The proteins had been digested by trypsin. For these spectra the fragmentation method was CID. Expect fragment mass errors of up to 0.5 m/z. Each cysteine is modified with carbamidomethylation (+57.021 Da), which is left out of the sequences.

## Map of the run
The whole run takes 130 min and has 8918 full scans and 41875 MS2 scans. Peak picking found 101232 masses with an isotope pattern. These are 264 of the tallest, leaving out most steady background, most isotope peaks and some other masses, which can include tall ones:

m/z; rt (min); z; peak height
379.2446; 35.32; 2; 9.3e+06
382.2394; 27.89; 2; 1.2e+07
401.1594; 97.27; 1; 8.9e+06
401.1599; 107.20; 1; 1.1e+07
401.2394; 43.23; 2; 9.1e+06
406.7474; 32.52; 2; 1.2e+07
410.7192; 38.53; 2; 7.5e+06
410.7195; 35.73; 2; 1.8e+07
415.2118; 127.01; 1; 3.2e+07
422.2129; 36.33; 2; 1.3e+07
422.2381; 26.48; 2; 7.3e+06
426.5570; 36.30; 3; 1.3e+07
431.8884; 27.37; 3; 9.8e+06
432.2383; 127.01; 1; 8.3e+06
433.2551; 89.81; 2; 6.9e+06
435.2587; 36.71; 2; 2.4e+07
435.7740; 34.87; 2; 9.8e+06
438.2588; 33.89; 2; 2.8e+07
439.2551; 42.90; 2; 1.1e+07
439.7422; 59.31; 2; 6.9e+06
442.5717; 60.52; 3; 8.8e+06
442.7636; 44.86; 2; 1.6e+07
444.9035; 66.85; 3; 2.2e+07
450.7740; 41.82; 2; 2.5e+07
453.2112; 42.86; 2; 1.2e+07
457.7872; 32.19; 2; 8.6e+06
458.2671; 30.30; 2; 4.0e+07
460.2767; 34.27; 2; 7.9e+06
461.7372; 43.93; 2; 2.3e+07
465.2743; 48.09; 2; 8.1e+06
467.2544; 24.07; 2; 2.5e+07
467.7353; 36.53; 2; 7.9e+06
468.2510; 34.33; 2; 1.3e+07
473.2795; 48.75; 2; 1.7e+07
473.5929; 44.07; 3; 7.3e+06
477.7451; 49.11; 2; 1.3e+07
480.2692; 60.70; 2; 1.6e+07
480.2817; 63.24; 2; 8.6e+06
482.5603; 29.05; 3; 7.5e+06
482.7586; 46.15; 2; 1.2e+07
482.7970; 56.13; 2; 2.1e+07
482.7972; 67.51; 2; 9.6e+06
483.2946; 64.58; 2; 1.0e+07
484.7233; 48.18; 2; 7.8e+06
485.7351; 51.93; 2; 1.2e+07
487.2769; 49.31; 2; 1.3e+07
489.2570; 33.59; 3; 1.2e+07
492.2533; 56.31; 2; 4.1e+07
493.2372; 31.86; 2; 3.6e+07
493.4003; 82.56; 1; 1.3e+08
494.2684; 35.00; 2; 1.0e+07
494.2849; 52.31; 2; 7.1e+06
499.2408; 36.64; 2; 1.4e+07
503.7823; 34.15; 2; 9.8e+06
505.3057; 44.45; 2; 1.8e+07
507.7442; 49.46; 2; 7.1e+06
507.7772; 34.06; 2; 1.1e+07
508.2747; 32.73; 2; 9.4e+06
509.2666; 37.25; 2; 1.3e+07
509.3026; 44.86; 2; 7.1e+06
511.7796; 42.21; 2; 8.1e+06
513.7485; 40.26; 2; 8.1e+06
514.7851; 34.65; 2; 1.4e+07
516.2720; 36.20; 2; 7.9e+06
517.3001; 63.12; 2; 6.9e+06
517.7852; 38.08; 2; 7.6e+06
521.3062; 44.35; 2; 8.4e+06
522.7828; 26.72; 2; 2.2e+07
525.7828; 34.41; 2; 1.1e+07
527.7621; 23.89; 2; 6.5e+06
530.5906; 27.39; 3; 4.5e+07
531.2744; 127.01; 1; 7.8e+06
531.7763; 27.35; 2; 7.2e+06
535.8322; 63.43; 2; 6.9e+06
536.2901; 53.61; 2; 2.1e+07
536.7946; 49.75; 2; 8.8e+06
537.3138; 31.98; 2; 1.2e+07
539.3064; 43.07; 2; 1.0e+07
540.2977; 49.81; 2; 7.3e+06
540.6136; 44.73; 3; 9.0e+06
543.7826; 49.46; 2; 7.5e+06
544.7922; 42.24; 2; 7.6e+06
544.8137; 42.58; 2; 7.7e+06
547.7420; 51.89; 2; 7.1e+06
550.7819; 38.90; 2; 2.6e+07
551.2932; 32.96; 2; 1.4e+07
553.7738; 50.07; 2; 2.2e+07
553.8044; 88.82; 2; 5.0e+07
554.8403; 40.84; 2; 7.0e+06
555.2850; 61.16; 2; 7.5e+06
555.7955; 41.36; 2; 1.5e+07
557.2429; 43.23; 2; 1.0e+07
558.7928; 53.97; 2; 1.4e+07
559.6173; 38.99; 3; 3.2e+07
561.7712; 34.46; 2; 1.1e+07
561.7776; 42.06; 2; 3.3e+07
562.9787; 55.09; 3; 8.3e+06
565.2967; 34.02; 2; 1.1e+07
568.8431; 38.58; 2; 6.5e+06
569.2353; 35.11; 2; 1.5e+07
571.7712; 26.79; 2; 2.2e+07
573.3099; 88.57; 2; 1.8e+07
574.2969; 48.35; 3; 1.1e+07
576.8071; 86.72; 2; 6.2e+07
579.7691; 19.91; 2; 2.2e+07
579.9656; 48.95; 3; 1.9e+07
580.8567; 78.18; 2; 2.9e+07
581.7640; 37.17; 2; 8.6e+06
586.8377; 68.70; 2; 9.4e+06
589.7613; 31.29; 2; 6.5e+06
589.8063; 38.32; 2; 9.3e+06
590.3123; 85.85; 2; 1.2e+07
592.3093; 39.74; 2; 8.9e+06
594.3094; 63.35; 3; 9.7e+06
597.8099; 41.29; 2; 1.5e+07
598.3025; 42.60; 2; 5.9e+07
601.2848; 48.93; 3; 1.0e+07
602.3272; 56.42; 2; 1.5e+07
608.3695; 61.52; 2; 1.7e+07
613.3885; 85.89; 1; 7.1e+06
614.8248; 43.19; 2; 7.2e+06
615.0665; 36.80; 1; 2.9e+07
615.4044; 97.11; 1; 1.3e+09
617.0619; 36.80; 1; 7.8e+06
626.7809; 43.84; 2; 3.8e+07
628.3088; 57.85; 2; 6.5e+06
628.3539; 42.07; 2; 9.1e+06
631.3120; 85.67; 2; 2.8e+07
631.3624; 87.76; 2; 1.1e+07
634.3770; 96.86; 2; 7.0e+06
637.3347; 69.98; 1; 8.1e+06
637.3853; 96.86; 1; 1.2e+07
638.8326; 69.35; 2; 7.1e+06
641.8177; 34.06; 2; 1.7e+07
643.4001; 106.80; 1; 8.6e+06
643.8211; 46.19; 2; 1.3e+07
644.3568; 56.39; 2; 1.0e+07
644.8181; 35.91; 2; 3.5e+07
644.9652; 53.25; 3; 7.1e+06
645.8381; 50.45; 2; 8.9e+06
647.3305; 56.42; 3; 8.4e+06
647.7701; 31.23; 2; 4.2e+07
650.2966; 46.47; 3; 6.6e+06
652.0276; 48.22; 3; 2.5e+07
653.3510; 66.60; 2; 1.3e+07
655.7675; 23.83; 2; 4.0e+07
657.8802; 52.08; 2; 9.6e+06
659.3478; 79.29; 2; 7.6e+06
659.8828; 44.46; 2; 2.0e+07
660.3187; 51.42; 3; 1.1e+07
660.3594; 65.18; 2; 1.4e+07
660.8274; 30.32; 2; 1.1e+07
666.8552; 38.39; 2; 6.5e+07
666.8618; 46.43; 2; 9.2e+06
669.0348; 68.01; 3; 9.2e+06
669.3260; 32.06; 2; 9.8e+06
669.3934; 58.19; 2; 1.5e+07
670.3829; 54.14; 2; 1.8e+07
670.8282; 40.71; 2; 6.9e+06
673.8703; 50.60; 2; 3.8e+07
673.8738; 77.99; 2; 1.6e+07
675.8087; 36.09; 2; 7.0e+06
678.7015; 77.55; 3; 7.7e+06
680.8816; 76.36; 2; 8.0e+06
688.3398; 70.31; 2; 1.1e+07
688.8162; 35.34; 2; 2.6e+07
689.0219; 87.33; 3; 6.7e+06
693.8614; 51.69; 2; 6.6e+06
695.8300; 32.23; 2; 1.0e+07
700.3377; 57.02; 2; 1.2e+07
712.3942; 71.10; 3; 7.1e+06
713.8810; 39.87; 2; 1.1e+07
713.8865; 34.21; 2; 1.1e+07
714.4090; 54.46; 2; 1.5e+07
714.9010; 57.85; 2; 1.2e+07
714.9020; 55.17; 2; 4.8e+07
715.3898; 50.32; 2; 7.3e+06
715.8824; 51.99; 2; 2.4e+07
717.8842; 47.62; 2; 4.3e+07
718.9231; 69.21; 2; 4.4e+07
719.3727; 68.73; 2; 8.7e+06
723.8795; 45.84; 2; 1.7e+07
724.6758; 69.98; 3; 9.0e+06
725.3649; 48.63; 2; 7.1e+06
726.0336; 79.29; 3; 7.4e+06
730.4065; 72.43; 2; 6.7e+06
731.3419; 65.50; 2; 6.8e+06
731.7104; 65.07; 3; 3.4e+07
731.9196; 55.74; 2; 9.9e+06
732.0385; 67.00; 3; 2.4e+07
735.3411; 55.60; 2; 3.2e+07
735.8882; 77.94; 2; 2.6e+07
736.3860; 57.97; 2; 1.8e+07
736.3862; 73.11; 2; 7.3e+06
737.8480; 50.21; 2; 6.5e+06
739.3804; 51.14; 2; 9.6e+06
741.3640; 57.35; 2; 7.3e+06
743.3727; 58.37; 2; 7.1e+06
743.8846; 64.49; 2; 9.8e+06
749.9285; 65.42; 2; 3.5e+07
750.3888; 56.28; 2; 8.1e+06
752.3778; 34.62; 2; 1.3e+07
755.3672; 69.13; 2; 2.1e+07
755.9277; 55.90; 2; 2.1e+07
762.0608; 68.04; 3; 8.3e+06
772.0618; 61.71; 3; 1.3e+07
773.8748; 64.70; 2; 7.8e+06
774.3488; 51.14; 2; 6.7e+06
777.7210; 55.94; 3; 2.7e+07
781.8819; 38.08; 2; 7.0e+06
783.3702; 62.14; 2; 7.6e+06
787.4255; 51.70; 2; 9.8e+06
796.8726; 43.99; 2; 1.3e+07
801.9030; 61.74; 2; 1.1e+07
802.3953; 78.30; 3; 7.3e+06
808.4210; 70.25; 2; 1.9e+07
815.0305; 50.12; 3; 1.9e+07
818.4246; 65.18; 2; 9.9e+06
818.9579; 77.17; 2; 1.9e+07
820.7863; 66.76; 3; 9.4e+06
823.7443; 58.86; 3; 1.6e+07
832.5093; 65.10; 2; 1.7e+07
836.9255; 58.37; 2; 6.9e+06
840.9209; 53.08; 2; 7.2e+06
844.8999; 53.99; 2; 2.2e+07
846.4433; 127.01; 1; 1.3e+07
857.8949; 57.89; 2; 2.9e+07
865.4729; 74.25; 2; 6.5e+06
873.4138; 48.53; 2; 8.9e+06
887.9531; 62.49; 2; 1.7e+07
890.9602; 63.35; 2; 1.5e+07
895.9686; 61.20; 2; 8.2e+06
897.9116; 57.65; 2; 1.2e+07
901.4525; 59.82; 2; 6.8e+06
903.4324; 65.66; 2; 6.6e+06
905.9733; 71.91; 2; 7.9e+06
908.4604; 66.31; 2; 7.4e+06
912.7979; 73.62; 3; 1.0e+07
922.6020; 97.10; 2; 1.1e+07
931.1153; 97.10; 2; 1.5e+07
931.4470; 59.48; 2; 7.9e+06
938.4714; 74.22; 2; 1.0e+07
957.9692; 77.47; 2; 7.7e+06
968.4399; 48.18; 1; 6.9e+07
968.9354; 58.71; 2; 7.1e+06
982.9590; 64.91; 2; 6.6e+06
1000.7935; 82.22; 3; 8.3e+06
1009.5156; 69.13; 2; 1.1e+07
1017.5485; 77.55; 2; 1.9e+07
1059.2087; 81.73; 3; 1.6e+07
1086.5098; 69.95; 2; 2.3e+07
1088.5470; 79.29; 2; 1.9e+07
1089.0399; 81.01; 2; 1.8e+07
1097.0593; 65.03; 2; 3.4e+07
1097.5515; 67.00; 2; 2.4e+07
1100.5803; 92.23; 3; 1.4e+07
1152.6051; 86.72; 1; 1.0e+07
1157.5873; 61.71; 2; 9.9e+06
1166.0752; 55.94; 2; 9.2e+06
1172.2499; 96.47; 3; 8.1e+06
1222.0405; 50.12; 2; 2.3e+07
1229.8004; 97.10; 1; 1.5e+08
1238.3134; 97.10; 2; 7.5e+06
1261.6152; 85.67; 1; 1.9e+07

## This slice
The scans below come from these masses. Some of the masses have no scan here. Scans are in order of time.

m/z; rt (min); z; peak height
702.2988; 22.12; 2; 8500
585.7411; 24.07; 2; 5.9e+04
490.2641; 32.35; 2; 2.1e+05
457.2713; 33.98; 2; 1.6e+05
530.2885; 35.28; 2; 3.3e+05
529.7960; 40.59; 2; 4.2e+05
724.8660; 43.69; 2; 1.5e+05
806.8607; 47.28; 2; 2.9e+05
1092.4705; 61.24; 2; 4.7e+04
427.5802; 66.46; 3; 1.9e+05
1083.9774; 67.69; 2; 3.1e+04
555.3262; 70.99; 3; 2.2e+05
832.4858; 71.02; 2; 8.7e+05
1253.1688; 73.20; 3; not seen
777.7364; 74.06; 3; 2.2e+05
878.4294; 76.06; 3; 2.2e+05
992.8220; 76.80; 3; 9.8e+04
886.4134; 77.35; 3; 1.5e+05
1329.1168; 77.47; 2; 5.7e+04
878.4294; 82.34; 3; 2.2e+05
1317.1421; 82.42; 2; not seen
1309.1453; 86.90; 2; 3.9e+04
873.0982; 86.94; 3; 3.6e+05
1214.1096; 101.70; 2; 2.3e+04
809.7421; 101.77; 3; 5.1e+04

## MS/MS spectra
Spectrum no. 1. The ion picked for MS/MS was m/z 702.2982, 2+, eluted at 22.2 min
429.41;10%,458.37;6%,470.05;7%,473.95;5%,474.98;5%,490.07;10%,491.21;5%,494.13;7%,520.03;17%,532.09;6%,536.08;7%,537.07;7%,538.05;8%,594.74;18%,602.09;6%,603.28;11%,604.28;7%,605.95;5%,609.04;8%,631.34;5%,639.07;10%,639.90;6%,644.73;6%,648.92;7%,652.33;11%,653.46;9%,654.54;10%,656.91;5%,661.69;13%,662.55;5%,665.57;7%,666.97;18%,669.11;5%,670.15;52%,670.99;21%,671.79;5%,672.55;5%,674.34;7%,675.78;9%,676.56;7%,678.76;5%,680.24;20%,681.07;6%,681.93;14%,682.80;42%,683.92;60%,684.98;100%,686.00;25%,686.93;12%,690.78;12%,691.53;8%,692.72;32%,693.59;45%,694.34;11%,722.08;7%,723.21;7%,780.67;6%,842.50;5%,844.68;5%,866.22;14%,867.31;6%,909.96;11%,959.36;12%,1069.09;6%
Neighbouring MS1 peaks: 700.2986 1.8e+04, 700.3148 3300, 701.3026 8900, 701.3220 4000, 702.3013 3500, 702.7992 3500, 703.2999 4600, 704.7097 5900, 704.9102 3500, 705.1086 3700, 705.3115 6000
Rank 1: [-17.0265]-QSHSDGSLDTM[+15.9949]AR 95%
Interpreted peaks: 494.13: y4; 520.03: b5-H2O; 538.05: b5; 603.28: y11^2; 609.04: y5; 681.93: b7; 722.08: y6; 866.22: y8; 867.31: y8+i; 909.96: b9

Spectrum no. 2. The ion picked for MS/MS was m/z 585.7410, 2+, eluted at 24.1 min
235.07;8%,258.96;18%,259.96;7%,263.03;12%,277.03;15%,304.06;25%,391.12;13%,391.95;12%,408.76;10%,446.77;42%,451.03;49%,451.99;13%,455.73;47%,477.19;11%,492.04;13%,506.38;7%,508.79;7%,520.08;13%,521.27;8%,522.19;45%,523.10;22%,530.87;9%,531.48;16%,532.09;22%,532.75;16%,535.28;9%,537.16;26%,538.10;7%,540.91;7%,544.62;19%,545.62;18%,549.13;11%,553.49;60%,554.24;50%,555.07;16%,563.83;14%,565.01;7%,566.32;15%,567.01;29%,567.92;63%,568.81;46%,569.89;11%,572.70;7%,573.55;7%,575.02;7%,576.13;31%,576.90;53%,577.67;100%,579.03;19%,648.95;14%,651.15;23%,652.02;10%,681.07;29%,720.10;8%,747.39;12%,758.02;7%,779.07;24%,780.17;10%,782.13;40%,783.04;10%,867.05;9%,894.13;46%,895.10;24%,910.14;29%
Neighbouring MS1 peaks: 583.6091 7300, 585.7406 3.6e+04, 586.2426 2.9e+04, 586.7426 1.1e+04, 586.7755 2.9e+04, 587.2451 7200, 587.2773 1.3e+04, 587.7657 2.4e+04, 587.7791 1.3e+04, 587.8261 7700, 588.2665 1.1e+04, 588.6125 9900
Rank 1: M[+15.9949]EDQEAFER 99%
Interpreted peaks: 258.96: b2-H2O; 277.03: b2; 304.06: y2; 451.03: y3; 451.99: y3+i; 520.08: b4; 522.19: y4; 576.90: prec-H2O^2; 648.95: b5; 651.15: y5; 652.02: y5+i; 720.10: b6; 779.07: y6; 780.17: y6+i; 867.05: b7; 894.13: y7; 895.10: y7+i

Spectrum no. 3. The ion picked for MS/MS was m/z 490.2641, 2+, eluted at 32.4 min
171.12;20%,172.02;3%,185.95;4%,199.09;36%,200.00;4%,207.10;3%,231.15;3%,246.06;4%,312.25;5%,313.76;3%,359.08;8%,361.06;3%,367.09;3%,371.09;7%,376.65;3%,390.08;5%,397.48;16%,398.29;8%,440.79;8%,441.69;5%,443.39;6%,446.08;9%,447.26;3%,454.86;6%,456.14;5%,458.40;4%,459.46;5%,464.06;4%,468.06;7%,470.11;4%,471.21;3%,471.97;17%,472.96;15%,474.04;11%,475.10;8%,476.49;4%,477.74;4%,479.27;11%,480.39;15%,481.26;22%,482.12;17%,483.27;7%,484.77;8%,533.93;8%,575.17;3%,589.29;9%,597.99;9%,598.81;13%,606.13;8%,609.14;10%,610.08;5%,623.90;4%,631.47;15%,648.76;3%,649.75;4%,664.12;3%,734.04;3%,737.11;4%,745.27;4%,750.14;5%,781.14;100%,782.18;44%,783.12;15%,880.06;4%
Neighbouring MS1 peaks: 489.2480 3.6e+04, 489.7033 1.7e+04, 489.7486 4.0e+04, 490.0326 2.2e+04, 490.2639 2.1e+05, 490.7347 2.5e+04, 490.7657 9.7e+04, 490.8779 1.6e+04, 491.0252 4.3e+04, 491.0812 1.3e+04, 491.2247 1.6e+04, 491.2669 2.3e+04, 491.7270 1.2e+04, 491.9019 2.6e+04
Rank 1: VVGDYSLAR 98%
Interpreted peaks: 171.12: a2; 199.09: b2; 246.06: y2; 359.08: y3; 371.09: b4; 446.08: y4; 447.26: y4+i; 481.26: prec-H2O^2; 609.14: y5; 610.08: y5+i; 781.14: y7; 782.18: y7+i

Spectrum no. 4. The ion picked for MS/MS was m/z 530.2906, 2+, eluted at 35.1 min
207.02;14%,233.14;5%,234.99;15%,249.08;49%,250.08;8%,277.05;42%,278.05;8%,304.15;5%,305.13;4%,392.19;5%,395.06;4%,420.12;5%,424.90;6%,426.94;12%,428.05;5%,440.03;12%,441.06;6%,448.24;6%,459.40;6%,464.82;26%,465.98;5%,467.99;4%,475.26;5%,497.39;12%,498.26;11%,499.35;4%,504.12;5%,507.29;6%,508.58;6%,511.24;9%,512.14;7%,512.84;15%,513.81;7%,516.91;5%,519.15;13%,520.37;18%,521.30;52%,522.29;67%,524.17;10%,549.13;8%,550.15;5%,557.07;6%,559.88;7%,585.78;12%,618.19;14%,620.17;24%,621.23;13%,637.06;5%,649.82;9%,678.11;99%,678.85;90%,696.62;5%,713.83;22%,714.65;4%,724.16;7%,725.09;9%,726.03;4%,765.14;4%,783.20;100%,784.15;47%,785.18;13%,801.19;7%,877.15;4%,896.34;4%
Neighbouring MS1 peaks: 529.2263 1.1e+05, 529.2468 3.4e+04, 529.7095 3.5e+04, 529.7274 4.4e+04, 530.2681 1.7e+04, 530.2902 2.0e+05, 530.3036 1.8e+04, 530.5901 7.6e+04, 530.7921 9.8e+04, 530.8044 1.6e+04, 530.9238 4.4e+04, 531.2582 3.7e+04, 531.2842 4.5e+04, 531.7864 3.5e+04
Rank 1: YLYATSTIK 55%
Interpreted peaks: 249.08: a2; 277.05: b2; 440.03: b3; 448.24: y4; 511.24: b4; 521.30: prec-H2O^2; 549.13: y5; 620.17: y6; 783.20: y7; 784.15: y7+i; 896.34: y8

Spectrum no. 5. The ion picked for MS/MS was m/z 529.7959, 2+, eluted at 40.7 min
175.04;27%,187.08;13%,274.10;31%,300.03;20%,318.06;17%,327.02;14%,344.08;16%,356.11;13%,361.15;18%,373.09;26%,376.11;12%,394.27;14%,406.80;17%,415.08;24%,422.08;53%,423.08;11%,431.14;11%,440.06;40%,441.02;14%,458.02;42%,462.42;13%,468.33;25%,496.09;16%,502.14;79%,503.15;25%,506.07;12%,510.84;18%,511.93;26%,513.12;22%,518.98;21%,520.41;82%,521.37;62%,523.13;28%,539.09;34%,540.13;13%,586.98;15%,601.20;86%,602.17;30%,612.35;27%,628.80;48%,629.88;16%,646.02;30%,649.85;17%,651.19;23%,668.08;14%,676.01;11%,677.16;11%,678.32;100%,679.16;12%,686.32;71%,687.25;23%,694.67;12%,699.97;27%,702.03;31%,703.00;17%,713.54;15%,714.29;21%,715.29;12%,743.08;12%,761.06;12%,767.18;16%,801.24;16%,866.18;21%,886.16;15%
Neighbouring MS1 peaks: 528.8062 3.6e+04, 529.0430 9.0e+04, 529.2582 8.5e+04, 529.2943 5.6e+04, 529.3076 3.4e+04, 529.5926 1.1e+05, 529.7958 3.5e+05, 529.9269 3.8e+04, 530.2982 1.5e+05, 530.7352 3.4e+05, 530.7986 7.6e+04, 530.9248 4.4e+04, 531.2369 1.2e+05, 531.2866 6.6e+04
Rank 1: EGASLVEVVR 99%
Interpreted peaks: 175.04: y1; 187.08: b2; 274.10: y2; 327.02: b4-H2O; 356.11: y3-NH3; 373.09: y3; 440.06: b5-H2O; 441.02: b5-H2O+i; 458.02: b5; 502.14: y4; 503.15: y4+i; 520.41: prec-H2O^2; 601.20: y5; 602.17: y5+i; 686.32: b7; 687.25: b7+i; 714.29: y6; 715.29: y6+i; 767.18: b8-H2O; 801.24: y7

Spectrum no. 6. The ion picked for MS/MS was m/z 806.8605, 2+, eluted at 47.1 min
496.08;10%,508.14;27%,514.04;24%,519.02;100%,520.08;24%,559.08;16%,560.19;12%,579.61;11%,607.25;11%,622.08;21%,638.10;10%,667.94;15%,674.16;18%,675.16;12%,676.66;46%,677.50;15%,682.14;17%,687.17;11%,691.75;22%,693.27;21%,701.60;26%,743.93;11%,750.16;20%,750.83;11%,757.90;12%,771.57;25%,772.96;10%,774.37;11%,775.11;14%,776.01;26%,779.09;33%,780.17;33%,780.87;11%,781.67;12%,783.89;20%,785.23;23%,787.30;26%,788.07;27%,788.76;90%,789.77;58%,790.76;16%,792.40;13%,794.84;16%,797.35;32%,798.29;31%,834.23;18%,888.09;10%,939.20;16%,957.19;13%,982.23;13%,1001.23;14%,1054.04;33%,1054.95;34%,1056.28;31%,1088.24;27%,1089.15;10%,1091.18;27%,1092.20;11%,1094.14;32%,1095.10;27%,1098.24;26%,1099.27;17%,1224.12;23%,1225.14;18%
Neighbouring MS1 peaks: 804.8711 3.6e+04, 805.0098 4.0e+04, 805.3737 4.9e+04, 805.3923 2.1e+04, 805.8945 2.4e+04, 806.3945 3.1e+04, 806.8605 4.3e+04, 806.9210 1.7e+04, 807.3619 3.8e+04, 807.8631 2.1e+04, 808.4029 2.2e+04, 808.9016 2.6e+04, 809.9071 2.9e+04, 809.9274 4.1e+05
Rank 1: IFQGIDCPYPCDK 99%
Interpreted peaks: 519.02: y4; 520.08: y4+i; 559.08: b5; 674.16: b6; 676.66: y11^2; 682.14: y5; 750.16: y12^2; 779.09: y6; 834.23: b7; 939.20: y7; 1054.04: y8; 1094.14: b9; 1095.10: b9+i; 1224.12: y10; 1225.14: y10+i

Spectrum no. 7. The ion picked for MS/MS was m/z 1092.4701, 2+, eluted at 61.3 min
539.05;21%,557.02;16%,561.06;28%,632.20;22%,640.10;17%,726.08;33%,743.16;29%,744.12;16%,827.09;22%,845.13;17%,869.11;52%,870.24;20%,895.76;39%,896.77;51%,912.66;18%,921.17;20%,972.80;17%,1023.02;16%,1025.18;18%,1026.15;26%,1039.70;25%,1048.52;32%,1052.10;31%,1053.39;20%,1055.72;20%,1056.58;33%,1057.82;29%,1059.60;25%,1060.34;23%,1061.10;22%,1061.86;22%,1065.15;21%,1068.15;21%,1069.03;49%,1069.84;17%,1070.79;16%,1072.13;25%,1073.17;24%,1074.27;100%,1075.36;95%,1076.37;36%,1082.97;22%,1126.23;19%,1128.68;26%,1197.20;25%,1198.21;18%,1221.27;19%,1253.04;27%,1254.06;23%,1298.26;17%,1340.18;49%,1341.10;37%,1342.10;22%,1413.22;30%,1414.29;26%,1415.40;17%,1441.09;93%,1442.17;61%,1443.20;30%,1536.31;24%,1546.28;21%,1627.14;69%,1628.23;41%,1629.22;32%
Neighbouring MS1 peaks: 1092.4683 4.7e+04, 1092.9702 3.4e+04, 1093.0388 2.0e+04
Rank 1: DNLTLWTSDM[+15.9949]Q[+0.9840]DDGADEIK 40% or DN[+0.9840]LTLWTSDM[+15.9949]QDDGADEIK 5%
These differ only in where the modification sits.
Interpreted peaks (best match): 539.05: b5-H2O; 557.02: b5; 632.20: y6; 726.08: b6-NH3; 743.16: b6; 744.12: b6+i; 827.09: b7-NH3; 845.13: y8-NH3; 921.17: y16^2; 1082.97: prec-H2O^2; 1253.04: y11; 1254.06: y11+i; 1340.18: y12; 1341.10: y12+i; 1441.09: y13; 1442.17: y13+i

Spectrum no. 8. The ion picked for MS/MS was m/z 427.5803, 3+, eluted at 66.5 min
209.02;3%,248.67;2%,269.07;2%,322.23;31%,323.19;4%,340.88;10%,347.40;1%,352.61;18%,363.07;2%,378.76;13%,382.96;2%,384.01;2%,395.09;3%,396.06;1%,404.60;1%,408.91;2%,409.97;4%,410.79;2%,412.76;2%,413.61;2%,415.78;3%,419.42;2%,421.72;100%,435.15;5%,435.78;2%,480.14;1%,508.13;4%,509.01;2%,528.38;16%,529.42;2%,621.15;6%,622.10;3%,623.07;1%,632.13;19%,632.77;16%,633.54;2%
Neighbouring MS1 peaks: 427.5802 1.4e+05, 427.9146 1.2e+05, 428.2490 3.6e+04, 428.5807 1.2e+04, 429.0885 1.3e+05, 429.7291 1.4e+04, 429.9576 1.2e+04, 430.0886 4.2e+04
Rank 1: QPWLIFLAHR 95%
Interpreted peaks: 209.02: b2-NH3; 248.67: y4^2; 322.23: y5^2; 352.61: y8^3; 378.76: y6^2; 395.09: b3-NH3; 421.72: prec-H2O^3; 528.38: y8^2

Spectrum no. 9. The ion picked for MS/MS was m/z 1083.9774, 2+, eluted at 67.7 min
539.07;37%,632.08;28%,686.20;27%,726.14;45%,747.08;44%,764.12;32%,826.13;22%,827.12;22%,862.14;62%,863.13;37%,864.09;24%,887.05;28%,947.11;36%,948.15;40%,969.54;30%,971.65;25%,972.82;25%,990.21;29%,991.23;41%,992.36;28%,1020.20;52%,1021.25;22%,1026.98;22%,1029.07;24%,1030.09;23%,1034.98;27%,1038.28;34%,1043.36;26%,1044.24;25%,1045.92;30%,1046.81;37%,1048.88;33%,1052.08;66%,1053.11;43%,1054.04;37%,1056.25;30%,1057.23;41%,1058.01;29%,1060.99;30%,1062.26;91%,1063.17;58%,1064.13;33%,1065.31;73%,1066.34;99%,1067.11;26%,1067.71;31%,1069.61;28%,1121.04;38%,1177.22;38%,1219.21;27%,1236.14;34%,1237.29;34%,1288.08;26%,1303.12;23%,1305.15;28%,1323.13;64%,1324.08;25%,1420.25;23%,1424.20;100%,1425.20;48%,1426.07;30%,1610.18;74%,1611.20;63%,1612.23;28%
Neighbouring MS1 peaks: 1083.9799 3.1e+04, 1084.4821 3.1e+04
Rank 1: DNLTLWTSDMQDDGADEIK 75% or DNLTLWTSDMQDDAADDIK 25%
Another sequence also explains some of the peaks.
Interpreted peaks (best match): 539.07: b5-H2O; 632.08: y6; 747.08: y7; 826.13: b7-H2O; 862.14: y8; 863.13: y8+i; 990.21: y9; 1029.07: b9-NH3; 1121.04: y10; 1177.22: b10; 1219.21: y11-NH3; 1236.14: y11; 1305.15: b11 or y12-H2O; 1323.13: y12; 1324.08: y12+i; 1420.25: b12; 1424.20: y13; 1425.20: y13+i; 1610.18: y14; 1611.20: y14+i

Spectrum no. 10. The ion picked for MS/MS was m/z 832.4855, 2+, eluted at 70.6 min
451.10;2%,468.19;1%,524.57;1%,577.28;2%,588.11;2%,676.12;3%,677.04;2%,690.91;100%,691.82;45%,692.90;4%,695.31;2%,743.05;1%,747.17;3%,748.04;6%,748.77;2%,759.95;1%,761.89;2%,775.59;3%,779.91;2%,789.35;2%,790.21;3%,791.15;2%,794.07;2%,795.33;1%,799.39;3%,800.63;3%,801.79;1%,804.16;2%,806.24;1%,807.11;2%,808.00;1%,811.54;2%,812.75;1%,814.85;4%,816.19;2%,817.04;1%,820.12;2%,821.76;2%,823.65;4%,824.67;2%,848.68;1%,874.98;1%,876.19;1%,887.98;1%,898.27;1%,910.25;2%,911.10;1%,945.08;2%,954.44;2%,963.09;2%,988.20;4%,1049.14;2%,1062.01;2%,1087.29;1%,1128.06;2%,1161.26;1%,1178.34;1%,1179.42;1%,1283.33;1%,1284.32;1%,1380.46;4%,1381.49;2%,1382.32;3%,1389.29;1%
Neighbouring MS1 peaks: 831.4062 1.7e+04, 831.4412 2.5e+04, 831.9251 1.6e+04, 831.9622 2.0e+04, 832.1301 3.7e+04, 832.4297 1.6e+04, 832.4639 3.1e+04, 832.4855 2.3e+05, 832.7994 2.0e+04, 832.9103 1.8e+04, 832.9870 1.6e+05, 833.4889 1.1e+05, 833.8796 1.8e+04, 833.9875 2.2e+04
Rank 1: GLLPPVVITQELQEK 99%
Interpreted peaks: 676.12: b7; 690.91: y12^2; 747.17: y13^2; 988.20: y8; 1380.46: y12; 1381.49: y12+i

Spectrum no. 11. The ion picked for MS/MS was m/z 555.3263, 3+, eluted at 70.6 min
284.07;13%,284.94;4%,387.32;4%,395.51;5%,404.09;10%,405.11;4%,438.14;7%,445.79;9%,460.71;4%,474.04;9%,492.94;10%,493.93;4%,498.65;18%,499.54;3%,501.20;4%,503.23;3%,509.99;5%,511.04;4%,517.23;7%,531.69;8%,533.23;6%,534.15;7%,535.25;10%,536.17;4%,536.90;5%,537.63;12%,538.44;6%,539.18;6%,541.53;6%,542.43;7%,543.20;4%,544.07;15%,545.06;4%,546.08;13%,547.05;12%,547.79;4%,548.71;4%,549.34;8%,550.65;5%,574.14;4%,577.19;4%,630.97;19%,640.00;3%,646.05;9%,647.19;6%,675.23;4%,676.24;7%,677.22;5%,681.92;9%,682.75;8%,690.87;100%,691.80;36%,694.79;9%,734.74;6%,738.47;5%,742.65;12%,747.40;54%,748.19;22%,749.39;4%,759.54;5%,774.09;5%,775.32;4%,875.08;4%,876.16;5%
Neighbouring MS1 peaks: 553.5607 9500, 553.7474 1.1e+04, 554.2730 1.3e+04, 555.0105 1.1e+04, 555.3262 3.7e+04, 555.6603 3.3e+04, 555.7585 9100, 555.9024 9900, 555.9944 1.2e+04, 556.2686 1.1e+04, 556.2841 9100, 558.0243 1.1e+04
Same neutral mass as scan 10, in a different charge state and at about the same time. The peaks in common include that scan's b7, y12^2 and y13^2.
Rank 1: GLLPPVVITQELQEK 99%
Interpreted peaks: 284.07: b3; 404.09: y3; 438.14: y7^2; 445.79: b9^2; 517.23: y4; 535.25: y9-H2O^2; 544.07: y9^2; 577.19: b6; 630.97: b12^2; 676.24: b7; 681.92: y12-H2O^2; 690.87: y12^2; 694.79: b13^2; 747.40: y13^2

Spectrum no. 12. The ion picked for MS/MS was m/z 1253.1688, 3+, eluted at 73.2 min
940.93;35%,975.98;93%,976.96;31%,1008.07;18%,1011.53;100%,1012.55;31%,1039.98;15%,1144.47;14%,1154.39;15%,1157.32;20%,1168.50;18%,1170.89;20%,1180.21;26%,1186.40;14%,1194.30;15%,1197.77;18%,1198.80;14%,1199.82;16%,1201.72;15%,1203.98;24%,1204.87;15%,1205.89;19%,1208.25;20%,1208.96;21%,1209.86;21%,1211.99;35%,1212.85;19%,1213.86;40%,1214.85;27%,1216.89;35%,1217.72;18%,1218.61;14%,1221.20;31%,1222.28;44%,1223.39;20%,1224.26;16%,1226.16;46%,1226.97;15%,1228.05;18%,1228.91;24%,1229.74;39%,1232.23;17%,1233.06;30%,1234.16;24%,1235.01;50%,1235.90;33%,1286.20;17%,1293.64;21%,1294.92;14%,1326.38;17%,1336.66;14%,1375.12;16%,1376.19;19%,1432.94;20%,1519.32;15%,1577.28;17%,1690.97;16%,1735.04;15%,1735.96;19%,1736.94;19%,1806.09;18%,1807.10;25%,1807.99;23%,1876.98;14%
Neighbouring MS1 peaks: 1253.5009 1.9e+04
Rank 1: LEDHVADEAAEKVEDDLAAGNDDYYDGDDGGDDGW picked at isotope +1 90%
Interpreted peaks: 975.98: b18^2; 1011.53: b19^2; 1039.98: b20^2; 1154.39: b22^2 or y11-NH3; 1211.99: b23^2; 1293.64: b24^2; 1375.12: b25^2; 1432.94: b26^2; 1690.97: b32^2

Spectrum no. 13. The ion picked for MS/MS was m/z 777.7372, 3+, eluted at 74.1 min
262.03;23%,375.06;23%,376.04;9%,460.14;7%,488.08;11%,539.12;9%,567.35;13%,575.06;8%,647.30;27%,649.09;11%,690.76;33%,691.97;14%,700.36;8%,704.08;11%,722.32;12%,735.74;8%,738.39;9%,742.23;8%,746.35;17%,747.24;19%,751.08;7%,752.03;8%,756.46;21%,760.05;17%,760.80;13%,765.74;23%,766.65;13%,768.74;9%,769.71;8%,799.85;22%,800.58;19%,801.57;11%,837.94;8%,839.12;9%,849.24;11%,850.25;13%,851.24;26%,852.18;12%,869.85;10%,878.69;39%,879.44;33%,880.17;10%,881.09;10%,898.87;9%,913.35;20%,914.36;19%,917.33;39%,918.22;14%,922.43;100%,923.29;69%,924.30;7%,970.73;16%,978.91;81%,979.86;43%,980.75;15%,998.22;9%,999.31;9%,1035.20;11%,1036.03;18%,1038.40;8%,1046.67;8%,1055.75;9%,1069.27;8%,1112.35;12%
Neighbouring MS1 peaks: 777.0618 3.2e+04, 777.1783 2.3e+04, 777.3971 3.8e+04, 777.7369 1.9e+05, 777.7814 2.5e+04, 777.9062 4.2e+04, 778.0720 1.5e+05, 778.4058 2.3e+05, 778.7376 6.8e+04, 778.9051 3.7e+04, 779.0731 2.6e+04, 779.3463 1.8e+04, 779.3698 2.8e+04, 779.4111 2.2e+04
Rank 1: FNIISGTSMSCPHVSGLAALLR 99%
Interpreted peaks: 262.03: b2; 375.06: b3; 460.14: a4; 488.08: b4; 567.35: y11^2 or y16^3; 575.06: b5; 647.30: y12^2; 690.76: y13^2 or y20^3; 756.46: y14^2; 799.85: y15^2; 800.58: y8; 801.57: y8+i; 850.25: y16^2; 878.69: y17^2; 922.43: y18^2; 978.91: y19^2; 1038.40: b10

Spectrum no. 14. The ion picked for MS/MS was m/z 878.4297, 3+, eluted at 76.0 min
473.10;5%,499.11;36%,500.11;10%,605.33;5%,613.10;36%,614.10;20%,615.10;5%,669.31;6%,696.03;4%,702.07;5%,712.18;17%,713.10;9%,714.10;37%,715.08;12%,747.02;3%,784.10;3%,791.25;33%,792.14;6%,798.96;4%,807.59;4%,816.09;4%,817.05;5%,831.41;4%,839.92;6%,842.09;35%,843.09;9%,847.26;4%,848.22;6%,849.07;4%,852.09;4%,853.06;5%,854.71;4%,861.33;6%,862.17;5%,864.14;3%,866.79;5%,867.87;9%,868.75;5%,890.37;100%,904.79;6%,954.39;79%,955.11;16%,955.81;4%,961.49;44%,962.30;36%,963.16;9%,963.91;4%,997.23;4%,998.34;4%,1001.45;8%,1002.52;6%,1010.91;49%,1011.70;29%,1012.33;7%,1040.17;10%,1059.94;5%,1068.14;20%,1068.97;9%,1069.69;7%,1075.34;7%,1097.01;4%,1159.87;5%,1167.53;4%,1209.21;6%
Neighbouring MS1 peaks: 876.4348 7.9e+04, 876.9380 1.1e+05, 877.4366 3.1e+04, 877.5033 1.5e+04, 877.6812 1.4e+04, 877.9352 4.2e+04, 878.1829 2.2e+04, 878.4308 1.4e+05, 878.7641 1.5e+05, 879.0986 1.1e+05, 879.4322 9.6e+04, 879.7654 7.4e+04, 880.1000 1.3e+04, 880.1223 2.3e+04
Rank 1: LGSALMQDPSMSSM[+15.9949]LENLVNPVQR 45% or LGSALMQDPSM[+15.9949]SSMLENLVNPVQR 25% or LGSALM[+15.9949]QDPSMSSMLENLVNPVQR 20%
These differ only in where the modification sits.
Interpreted peaks (best match): 499.11: y4; 500.11: y4+i; 613.10: y5; 712.18: y6; 713.10: y6+i; 816.09: b8; 961.49: b18^2; 1010.91: b19^2; 1068.14: b20^2 or y9

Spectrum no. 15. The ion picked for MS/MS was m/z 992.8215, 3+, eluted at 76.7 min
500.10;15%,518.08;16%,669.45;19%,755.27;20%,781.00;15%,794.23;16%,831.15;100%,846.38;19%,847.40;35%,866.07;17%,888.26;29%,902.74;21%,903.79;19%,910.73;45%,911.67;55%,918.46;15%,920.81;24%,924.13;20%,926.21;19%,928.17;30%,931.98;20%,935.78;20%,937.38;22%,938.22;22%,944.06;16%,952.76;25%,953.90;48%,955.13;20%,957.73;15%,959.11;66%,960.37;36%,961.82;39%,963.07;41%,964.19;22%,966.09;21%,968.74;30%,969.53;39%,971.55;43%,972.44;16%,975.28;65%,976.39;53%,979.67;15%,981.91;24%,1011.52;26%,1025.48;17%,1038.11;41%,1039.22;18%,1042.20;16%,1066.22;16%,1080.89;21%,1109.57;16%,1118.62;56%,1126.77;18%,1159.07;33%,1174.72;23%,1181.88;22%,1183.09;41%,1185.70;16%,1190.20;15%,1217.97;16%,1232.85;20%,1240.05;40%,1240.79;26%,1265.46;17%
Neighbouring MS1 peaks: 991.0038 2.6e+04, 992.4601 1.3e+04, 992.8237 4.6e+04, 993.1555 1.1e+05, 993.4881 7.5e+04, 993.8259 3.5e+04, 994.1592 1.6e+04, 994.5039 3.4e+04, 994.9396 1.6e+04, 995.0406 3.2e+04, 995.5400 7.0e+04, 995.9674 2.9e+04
Rank 1: AIEDAIEWLDKNQLAEVDEFEDKQK 90%
Interpreted peaks: 500.10: b5; 669.45: y11^2; 794.23: y6; 910.73: y15^2; 920.81: b16^2; 968.74: y16^2; 1025.48: y17^2

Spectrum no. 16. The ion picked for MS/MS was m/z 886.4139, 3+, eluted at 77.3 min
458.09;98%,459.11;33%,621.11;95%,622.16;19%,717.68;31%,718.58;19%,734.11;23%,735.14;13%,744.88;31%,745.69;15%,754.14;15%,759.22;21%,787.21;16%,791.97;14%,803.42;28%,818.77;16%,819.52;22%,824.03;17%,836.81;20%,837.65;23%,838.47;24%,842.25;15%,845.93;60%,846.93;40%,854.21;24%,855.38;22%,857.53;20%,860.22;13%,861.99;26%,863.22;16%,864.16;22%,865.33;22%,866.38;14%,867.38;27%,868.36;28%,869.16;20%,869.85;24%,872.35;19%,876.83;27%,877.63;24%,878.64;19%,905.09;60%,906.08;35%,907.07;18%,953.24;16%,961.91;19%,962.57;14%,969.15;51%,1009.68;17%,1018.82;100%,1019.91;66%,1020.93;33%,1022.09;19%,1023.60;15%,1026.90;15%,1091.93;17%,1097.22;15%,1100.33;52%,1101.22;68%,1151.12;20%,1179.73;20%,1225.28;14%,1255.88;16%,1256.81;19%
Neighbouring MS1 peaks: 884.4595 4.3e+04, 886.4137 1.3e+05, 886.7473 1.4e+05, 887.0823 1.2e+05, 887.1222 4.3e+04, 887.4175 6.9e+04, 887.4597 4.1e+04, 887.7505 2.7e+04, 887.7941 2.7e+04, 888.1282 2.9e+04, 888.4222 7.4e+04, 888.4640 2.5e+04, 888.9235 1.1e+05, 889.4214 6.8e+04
Rank 1: GDQTNFEIDPSFGVEASELYPDVK 90%
Interpreted peaks: 458.09: y4; 459.11: y4+i; 621.11: y5; 622.16: y5+i; 734.11: y6; 735.14: y6+i; 754.14: b14^2; 791.97: b7; 818.77: b15^2; 819.52: y15^2; 854.21: b16^2; 876.83: y16^2; 905.09: b8; 906.08: b8+i; 962.57: b18^2; 1018.82: b19^2; 1100.33: b20^2; 1255.88: b23^2

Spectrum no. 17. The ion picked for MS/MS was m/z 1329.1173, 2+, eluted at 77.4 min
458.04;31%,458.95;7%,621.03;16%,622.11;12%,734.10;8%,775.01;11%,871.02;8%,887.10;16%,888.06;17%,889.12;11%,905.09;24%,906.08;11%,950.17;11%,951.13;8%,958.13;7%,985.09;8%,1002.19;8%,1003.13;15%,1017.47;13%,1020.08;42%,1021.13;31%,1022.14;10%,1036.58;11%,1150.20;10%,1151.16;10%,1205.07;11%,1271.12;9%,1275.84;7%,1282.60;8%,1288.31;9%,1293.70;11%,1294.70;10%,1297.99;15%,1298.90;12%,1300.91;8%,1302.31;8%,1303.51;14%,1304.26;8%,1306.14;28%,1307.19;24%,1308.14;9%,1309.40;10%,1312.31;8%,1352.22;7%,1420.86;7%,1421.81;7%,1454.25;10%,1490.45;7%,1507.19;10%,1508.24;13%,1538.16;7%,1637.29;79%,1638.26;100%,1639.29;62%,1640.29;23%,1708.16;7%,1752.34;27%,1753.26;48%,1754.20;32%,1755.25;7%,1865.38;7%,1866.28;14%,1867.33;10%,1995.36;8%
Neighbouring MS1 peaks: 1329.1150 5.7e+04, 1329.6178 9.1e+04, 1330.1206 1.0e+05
Same neutral mass as scan 16, in a different charge state and at about the same time. Shared peaks include scan 16's b8, y4, y5 and y6.
Rank 1: GDQTNFEIDPSFGVEASELYPDVK 90%
Interpreted peaks: 458.04: y4; 458.95: y4+i; 621.03: y5; 734.10: y6; 775.01: b7-NH3; 887.10: b8-H2O; 888.06: b8-NH3; 889.12: b8-NH3+i; 905.09: b8; 906.08: b8+i; 950.17: y8; 951.13: y8+i; 1002.19: b9-H2O; 1003.13: b9-NH3; 1020.08: b9; 1150.20: y10; 1288.31: y12-H2O; 1490.45: b14-NH3; 1507.19: b14; 1752.34: y16

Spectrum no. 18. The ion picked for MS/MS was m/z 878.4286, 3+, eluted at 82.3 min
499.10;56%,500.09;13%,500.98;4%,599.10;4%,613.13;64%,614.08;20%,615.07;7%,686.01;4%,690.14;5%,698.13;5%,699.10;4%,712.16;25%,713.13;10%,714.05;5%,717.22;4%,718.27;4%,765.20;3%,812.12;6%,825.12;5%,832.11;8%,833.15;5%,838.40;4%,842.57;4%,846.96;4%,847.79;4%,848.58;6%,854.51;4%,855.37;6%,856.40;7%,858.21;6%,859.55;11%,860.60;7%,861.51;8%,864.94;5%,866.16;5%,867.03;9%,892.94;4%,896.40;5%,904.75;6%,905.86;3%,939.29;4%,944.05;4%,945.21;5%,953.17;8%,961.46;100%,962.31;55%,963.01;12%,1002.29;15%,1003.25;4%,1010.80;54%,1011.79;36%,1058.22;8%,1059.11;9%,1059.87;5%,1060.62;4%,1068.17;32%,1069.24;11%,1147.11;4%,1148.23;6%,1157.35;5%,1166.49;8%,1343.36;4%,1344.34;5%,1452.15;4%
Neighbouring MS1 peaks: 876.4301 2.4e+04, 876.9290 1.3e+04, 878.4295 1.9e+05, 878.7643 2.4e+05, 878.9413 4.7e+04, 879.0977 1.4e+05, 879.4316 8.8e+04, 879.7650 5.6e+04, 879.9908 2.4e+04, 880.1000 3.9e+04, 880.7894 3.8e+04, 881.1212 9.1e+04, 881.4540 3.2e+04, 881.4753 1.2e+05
Rank 1: LGSALM[+15.9949]QDPSMSSMLENLVNPVQR 75% or LGSALMQDPSM[+15.9949]SSMLENLVNPVQR 5% or LGSALMQDPSMSSM[+15.9949]LENLVNPVQR 5%
These differ only in where the modification sits.
Interpreted peaks (best match): 499.10: y4; 500.09: y4+i; 613.13: y5; 614.08: y5+i; 712.16: y6; 713.13: y6+i; 717.22: b7; 832.11: b8; 833.15: b8+i; 904.75: b17^2; 939.29: y8; 961.46: b18^2; 1002.29: b19-H2O^2 or b19-NH3^2; 1010.80: b19^2; 1059.11: b20-H2O^2; 1068.17: b20^2

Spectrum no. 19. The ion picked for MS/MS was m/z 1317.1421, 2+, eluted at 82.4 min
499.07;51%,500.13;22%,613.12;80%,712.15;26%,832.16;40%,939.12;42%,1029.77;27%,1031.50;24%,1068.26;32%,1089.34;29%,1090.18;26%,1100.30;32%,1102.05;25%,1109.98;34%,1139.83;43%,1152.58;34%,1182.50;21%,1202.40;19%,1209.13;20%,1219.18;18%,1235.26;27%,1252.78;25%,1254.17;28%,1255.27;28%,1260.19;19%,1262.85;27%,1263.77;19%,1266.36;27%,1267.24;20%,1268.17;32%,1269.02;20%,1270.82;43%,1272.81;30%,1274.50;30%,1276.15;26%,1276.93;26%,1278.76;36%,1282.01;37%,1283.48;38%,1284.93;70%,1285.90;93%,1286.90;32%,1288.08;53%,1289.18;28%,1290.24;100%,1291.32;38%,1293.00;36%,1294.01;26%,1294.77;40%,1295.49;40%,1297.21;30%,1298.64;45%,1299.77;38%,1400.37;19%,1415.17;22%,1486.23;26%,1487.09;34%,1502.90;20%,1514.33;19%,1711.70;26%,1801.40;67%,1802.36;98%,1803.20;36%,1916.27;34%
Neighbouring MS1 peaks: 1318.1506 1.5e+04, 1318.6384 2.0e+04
Rank 1: LGSALM[+15.9949]QDPSMSSMLENLVNPVQR 65% or LGSALMQDPSMSSM[+15.9949]LENLVNPVQR 20%
These differ only in where the modification sits.
Interpreted peaks (best match): 499.07: y4; 500.13: y4+i; 613.12: y5; 712.15: y6; 832.16: b8; 939.12: y8; 1068.26: y9; 1801.40: y16

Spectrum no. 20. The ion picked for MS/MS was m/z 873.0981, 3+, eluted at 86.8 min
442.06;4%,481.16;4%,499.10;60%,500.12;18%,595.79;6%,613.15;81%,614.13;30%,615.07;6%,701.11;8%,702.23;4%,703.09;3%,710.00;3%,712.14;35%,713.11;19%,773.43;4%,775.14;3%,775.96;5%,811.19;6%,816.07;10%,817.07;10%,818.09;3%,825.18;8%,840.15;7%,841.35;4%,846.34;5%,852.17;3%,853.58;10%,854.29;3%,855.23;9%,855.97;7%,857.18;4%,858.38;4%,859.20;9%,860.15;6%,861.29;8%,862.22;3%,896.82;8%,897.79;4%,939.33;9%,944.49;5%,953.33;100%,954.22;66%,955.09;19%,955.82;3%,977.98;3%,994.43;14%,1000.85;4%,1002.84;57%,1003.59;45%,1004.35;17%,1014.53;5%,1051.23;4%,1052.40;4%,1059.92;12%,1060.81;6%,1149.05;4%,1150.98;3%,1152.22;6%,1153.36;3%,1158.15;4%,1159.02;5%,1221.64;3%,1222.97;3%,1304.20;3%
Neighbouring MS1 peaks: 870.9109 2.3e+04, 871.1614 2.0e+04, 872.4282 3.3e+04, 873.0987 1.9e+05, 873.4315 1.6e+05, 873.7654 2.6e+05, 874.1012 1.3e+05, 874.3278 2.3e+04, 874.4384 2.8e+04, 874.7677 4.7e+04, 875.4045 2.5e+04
Rank 1: LGSALMQDPSMSSMLENLVNPVQR 90%
Interpreted peaks: 442.06: b5; 499.10: y4; 500.12: y4+i; 613.15: y5; 614.13: y5+i; 701.11: b7; 702.23: b7+i; 712.14: y6; 713.11: y6+i; 775.14: b15^2; 816.07: b8; 825.18: y7; 896.82: b17^2; 939.33: y8; 953.33: b18^2; 994.43: b19-NH3^2 or b19-H2O^2; 1002.84: b19^2; 1059.92: b20^2

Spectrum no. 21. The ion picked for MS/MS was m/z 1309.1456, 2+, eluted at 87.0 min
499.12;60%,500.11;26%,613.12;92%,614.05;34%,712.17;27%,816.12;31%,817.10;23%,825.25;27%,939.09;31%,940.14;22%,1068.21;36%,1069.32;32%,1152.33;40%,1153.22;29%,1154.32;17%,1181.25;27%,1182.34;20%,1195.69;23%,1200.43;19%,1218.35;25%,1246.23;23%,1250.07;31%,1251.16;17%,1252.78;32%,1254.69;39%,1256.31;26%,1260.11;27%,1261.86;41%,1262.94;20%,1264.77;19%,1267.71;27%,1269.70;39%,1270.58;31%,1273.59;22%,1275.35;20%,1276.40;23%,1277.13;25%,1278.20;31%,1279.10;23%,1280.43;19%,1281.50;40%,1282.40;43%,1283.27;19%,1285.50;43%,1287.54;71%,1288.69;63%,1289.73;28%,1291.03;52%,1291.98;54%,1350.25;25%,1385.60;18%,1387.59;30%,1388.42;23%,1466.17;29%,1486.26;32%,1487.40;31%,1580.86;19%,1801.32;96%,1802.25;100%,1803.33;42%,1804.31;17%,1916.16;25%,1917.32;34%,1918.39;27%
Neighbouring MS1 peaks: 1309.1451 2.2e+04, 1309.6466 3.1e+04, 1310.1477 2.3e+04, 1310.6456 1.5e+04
Same neutral mass as scan 20, in a different charge state and at about the same time. The peaks in common include scan 20's b8, y4, y5, y6, y7 and y8.
Rank 1: LGSALMQDPSMSSMLENLVNPVQR 90%
Interpreted peaks: 499.12: y4; 500.11: y4+i; 613.12: y5; 614.05: y5+i; 712.17: y6; 816.12: b8; 825.25: y7; 939.09: y8; 940.14: y8+i; 1068.21: y9; 1181.25: y10; 1182.34: y10+i; 1200.43: b12-H2O; 1218.35: b12; 1252.78: y23^2

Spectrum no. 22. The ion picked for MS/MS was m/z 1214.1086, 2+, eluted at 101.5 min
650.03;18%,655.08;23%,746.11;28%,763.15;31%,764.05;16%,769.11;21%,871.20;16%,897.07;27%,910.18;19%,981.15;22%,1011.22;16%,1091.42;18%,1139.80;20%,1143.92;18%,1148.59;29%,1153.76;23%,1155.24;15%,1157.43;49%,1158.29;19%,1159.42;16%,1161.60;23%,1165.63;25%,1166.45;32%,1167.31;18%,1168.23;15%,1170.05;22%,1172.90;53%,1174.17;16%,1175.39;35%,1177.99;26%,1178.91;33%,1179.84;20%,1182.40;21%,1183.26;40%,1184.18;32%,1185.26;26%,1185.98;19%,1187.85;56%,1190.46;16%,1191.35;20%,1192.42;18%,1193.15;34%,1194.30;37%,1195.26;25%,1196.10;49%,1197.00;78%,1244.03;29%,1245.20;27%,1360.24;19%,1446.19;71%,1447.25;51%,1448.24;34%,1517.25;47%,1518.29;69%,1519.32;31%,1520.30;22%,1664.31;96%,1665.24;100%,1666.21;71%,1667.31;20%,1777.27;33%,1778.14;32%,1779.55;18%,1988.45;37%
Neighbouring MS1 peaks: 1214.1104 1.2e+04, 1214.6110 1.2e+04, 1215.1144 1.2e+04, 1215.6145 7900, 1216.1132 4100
Rank 1: LPDNPIIFASDSFLELTEYSR 90%
Interpreted peaks: 650.03: b6; 655.08: y5; 746.11: b7-NH3; 763.15: b7; 764.05: b7+i; 897.07: y7; 910.18: b8; 981.15: b9; 1157.43: y9 or y20^2; 1183.26: b11; 1184.18: b11+i; 1446.19: y12; 1447.25: y12+i; 1517.25: y13; 1664.31: y14; 1665.24: y14+i

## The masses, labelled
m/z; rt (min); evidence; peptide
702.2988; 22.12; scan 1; [-17.0265]-QSHSDGSLDTM[+15.9949]AR
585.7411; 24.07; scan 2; M[+15.9949]EDQEAFER
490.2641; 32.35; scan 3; VVGDYSLAR
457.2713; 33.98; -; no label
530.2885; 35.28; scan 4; YLYATSTIK (uncertain)
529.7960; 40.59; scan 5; EGASLVEVVR
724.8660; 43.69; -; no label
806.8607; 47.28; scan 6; IFQGIDCPYPCDK
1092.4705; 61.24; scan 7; DNLTLWTSDM[+15.9949]Q[+0.9840]DDGADEIK (only a guess)
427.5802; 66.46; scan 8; QPWLIFLAHR
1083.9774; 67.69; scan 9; DNLTLWTSDMQDDGADEIK (uncertain)
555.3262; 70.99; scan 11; GLLPPVVITQELQEK
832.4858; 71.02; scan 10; GLLPPVVITQELQEK
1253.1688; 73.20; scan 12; LEDHVADEAAEKVEDDLAAGNDDYYDGDDGGDDGW picked at isotope +1
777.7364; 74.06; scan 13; FNIISGTSMSCPHVSGLAALLR
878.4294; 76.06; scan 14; LGSALMQDPSMSSM[+15.9949]LENLVNPVQR (site uncertain)
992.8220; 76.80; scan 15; AIEDAIEWLDKNQLAEVDEFEDKQK
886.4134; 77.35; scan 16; GDQTNFEIDPSFGVEASELYPDVK
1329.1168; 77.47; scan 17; GDQTNFEIDPSFGVEASELYPDVK
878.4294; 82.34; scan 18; LGSALM[+15.9949]QDPSMSSMLENLVNPVQR (site uncertain)
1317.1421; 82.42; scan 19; LGSALM[+15.9949]QDPSMSSMLENLVNPVQR (site uncertain)
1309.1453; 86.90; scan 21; LGSALMQDPSMSSMLENLVNPVQR
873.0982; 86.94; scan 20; LGSALMQDPSMSSMLENLVNPVQR
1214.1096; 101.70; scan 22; LPDNPIIFASDSFLELTEYSR
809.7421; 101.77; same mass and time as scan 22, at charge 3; LPDNPIIFASDSFLELTEYSR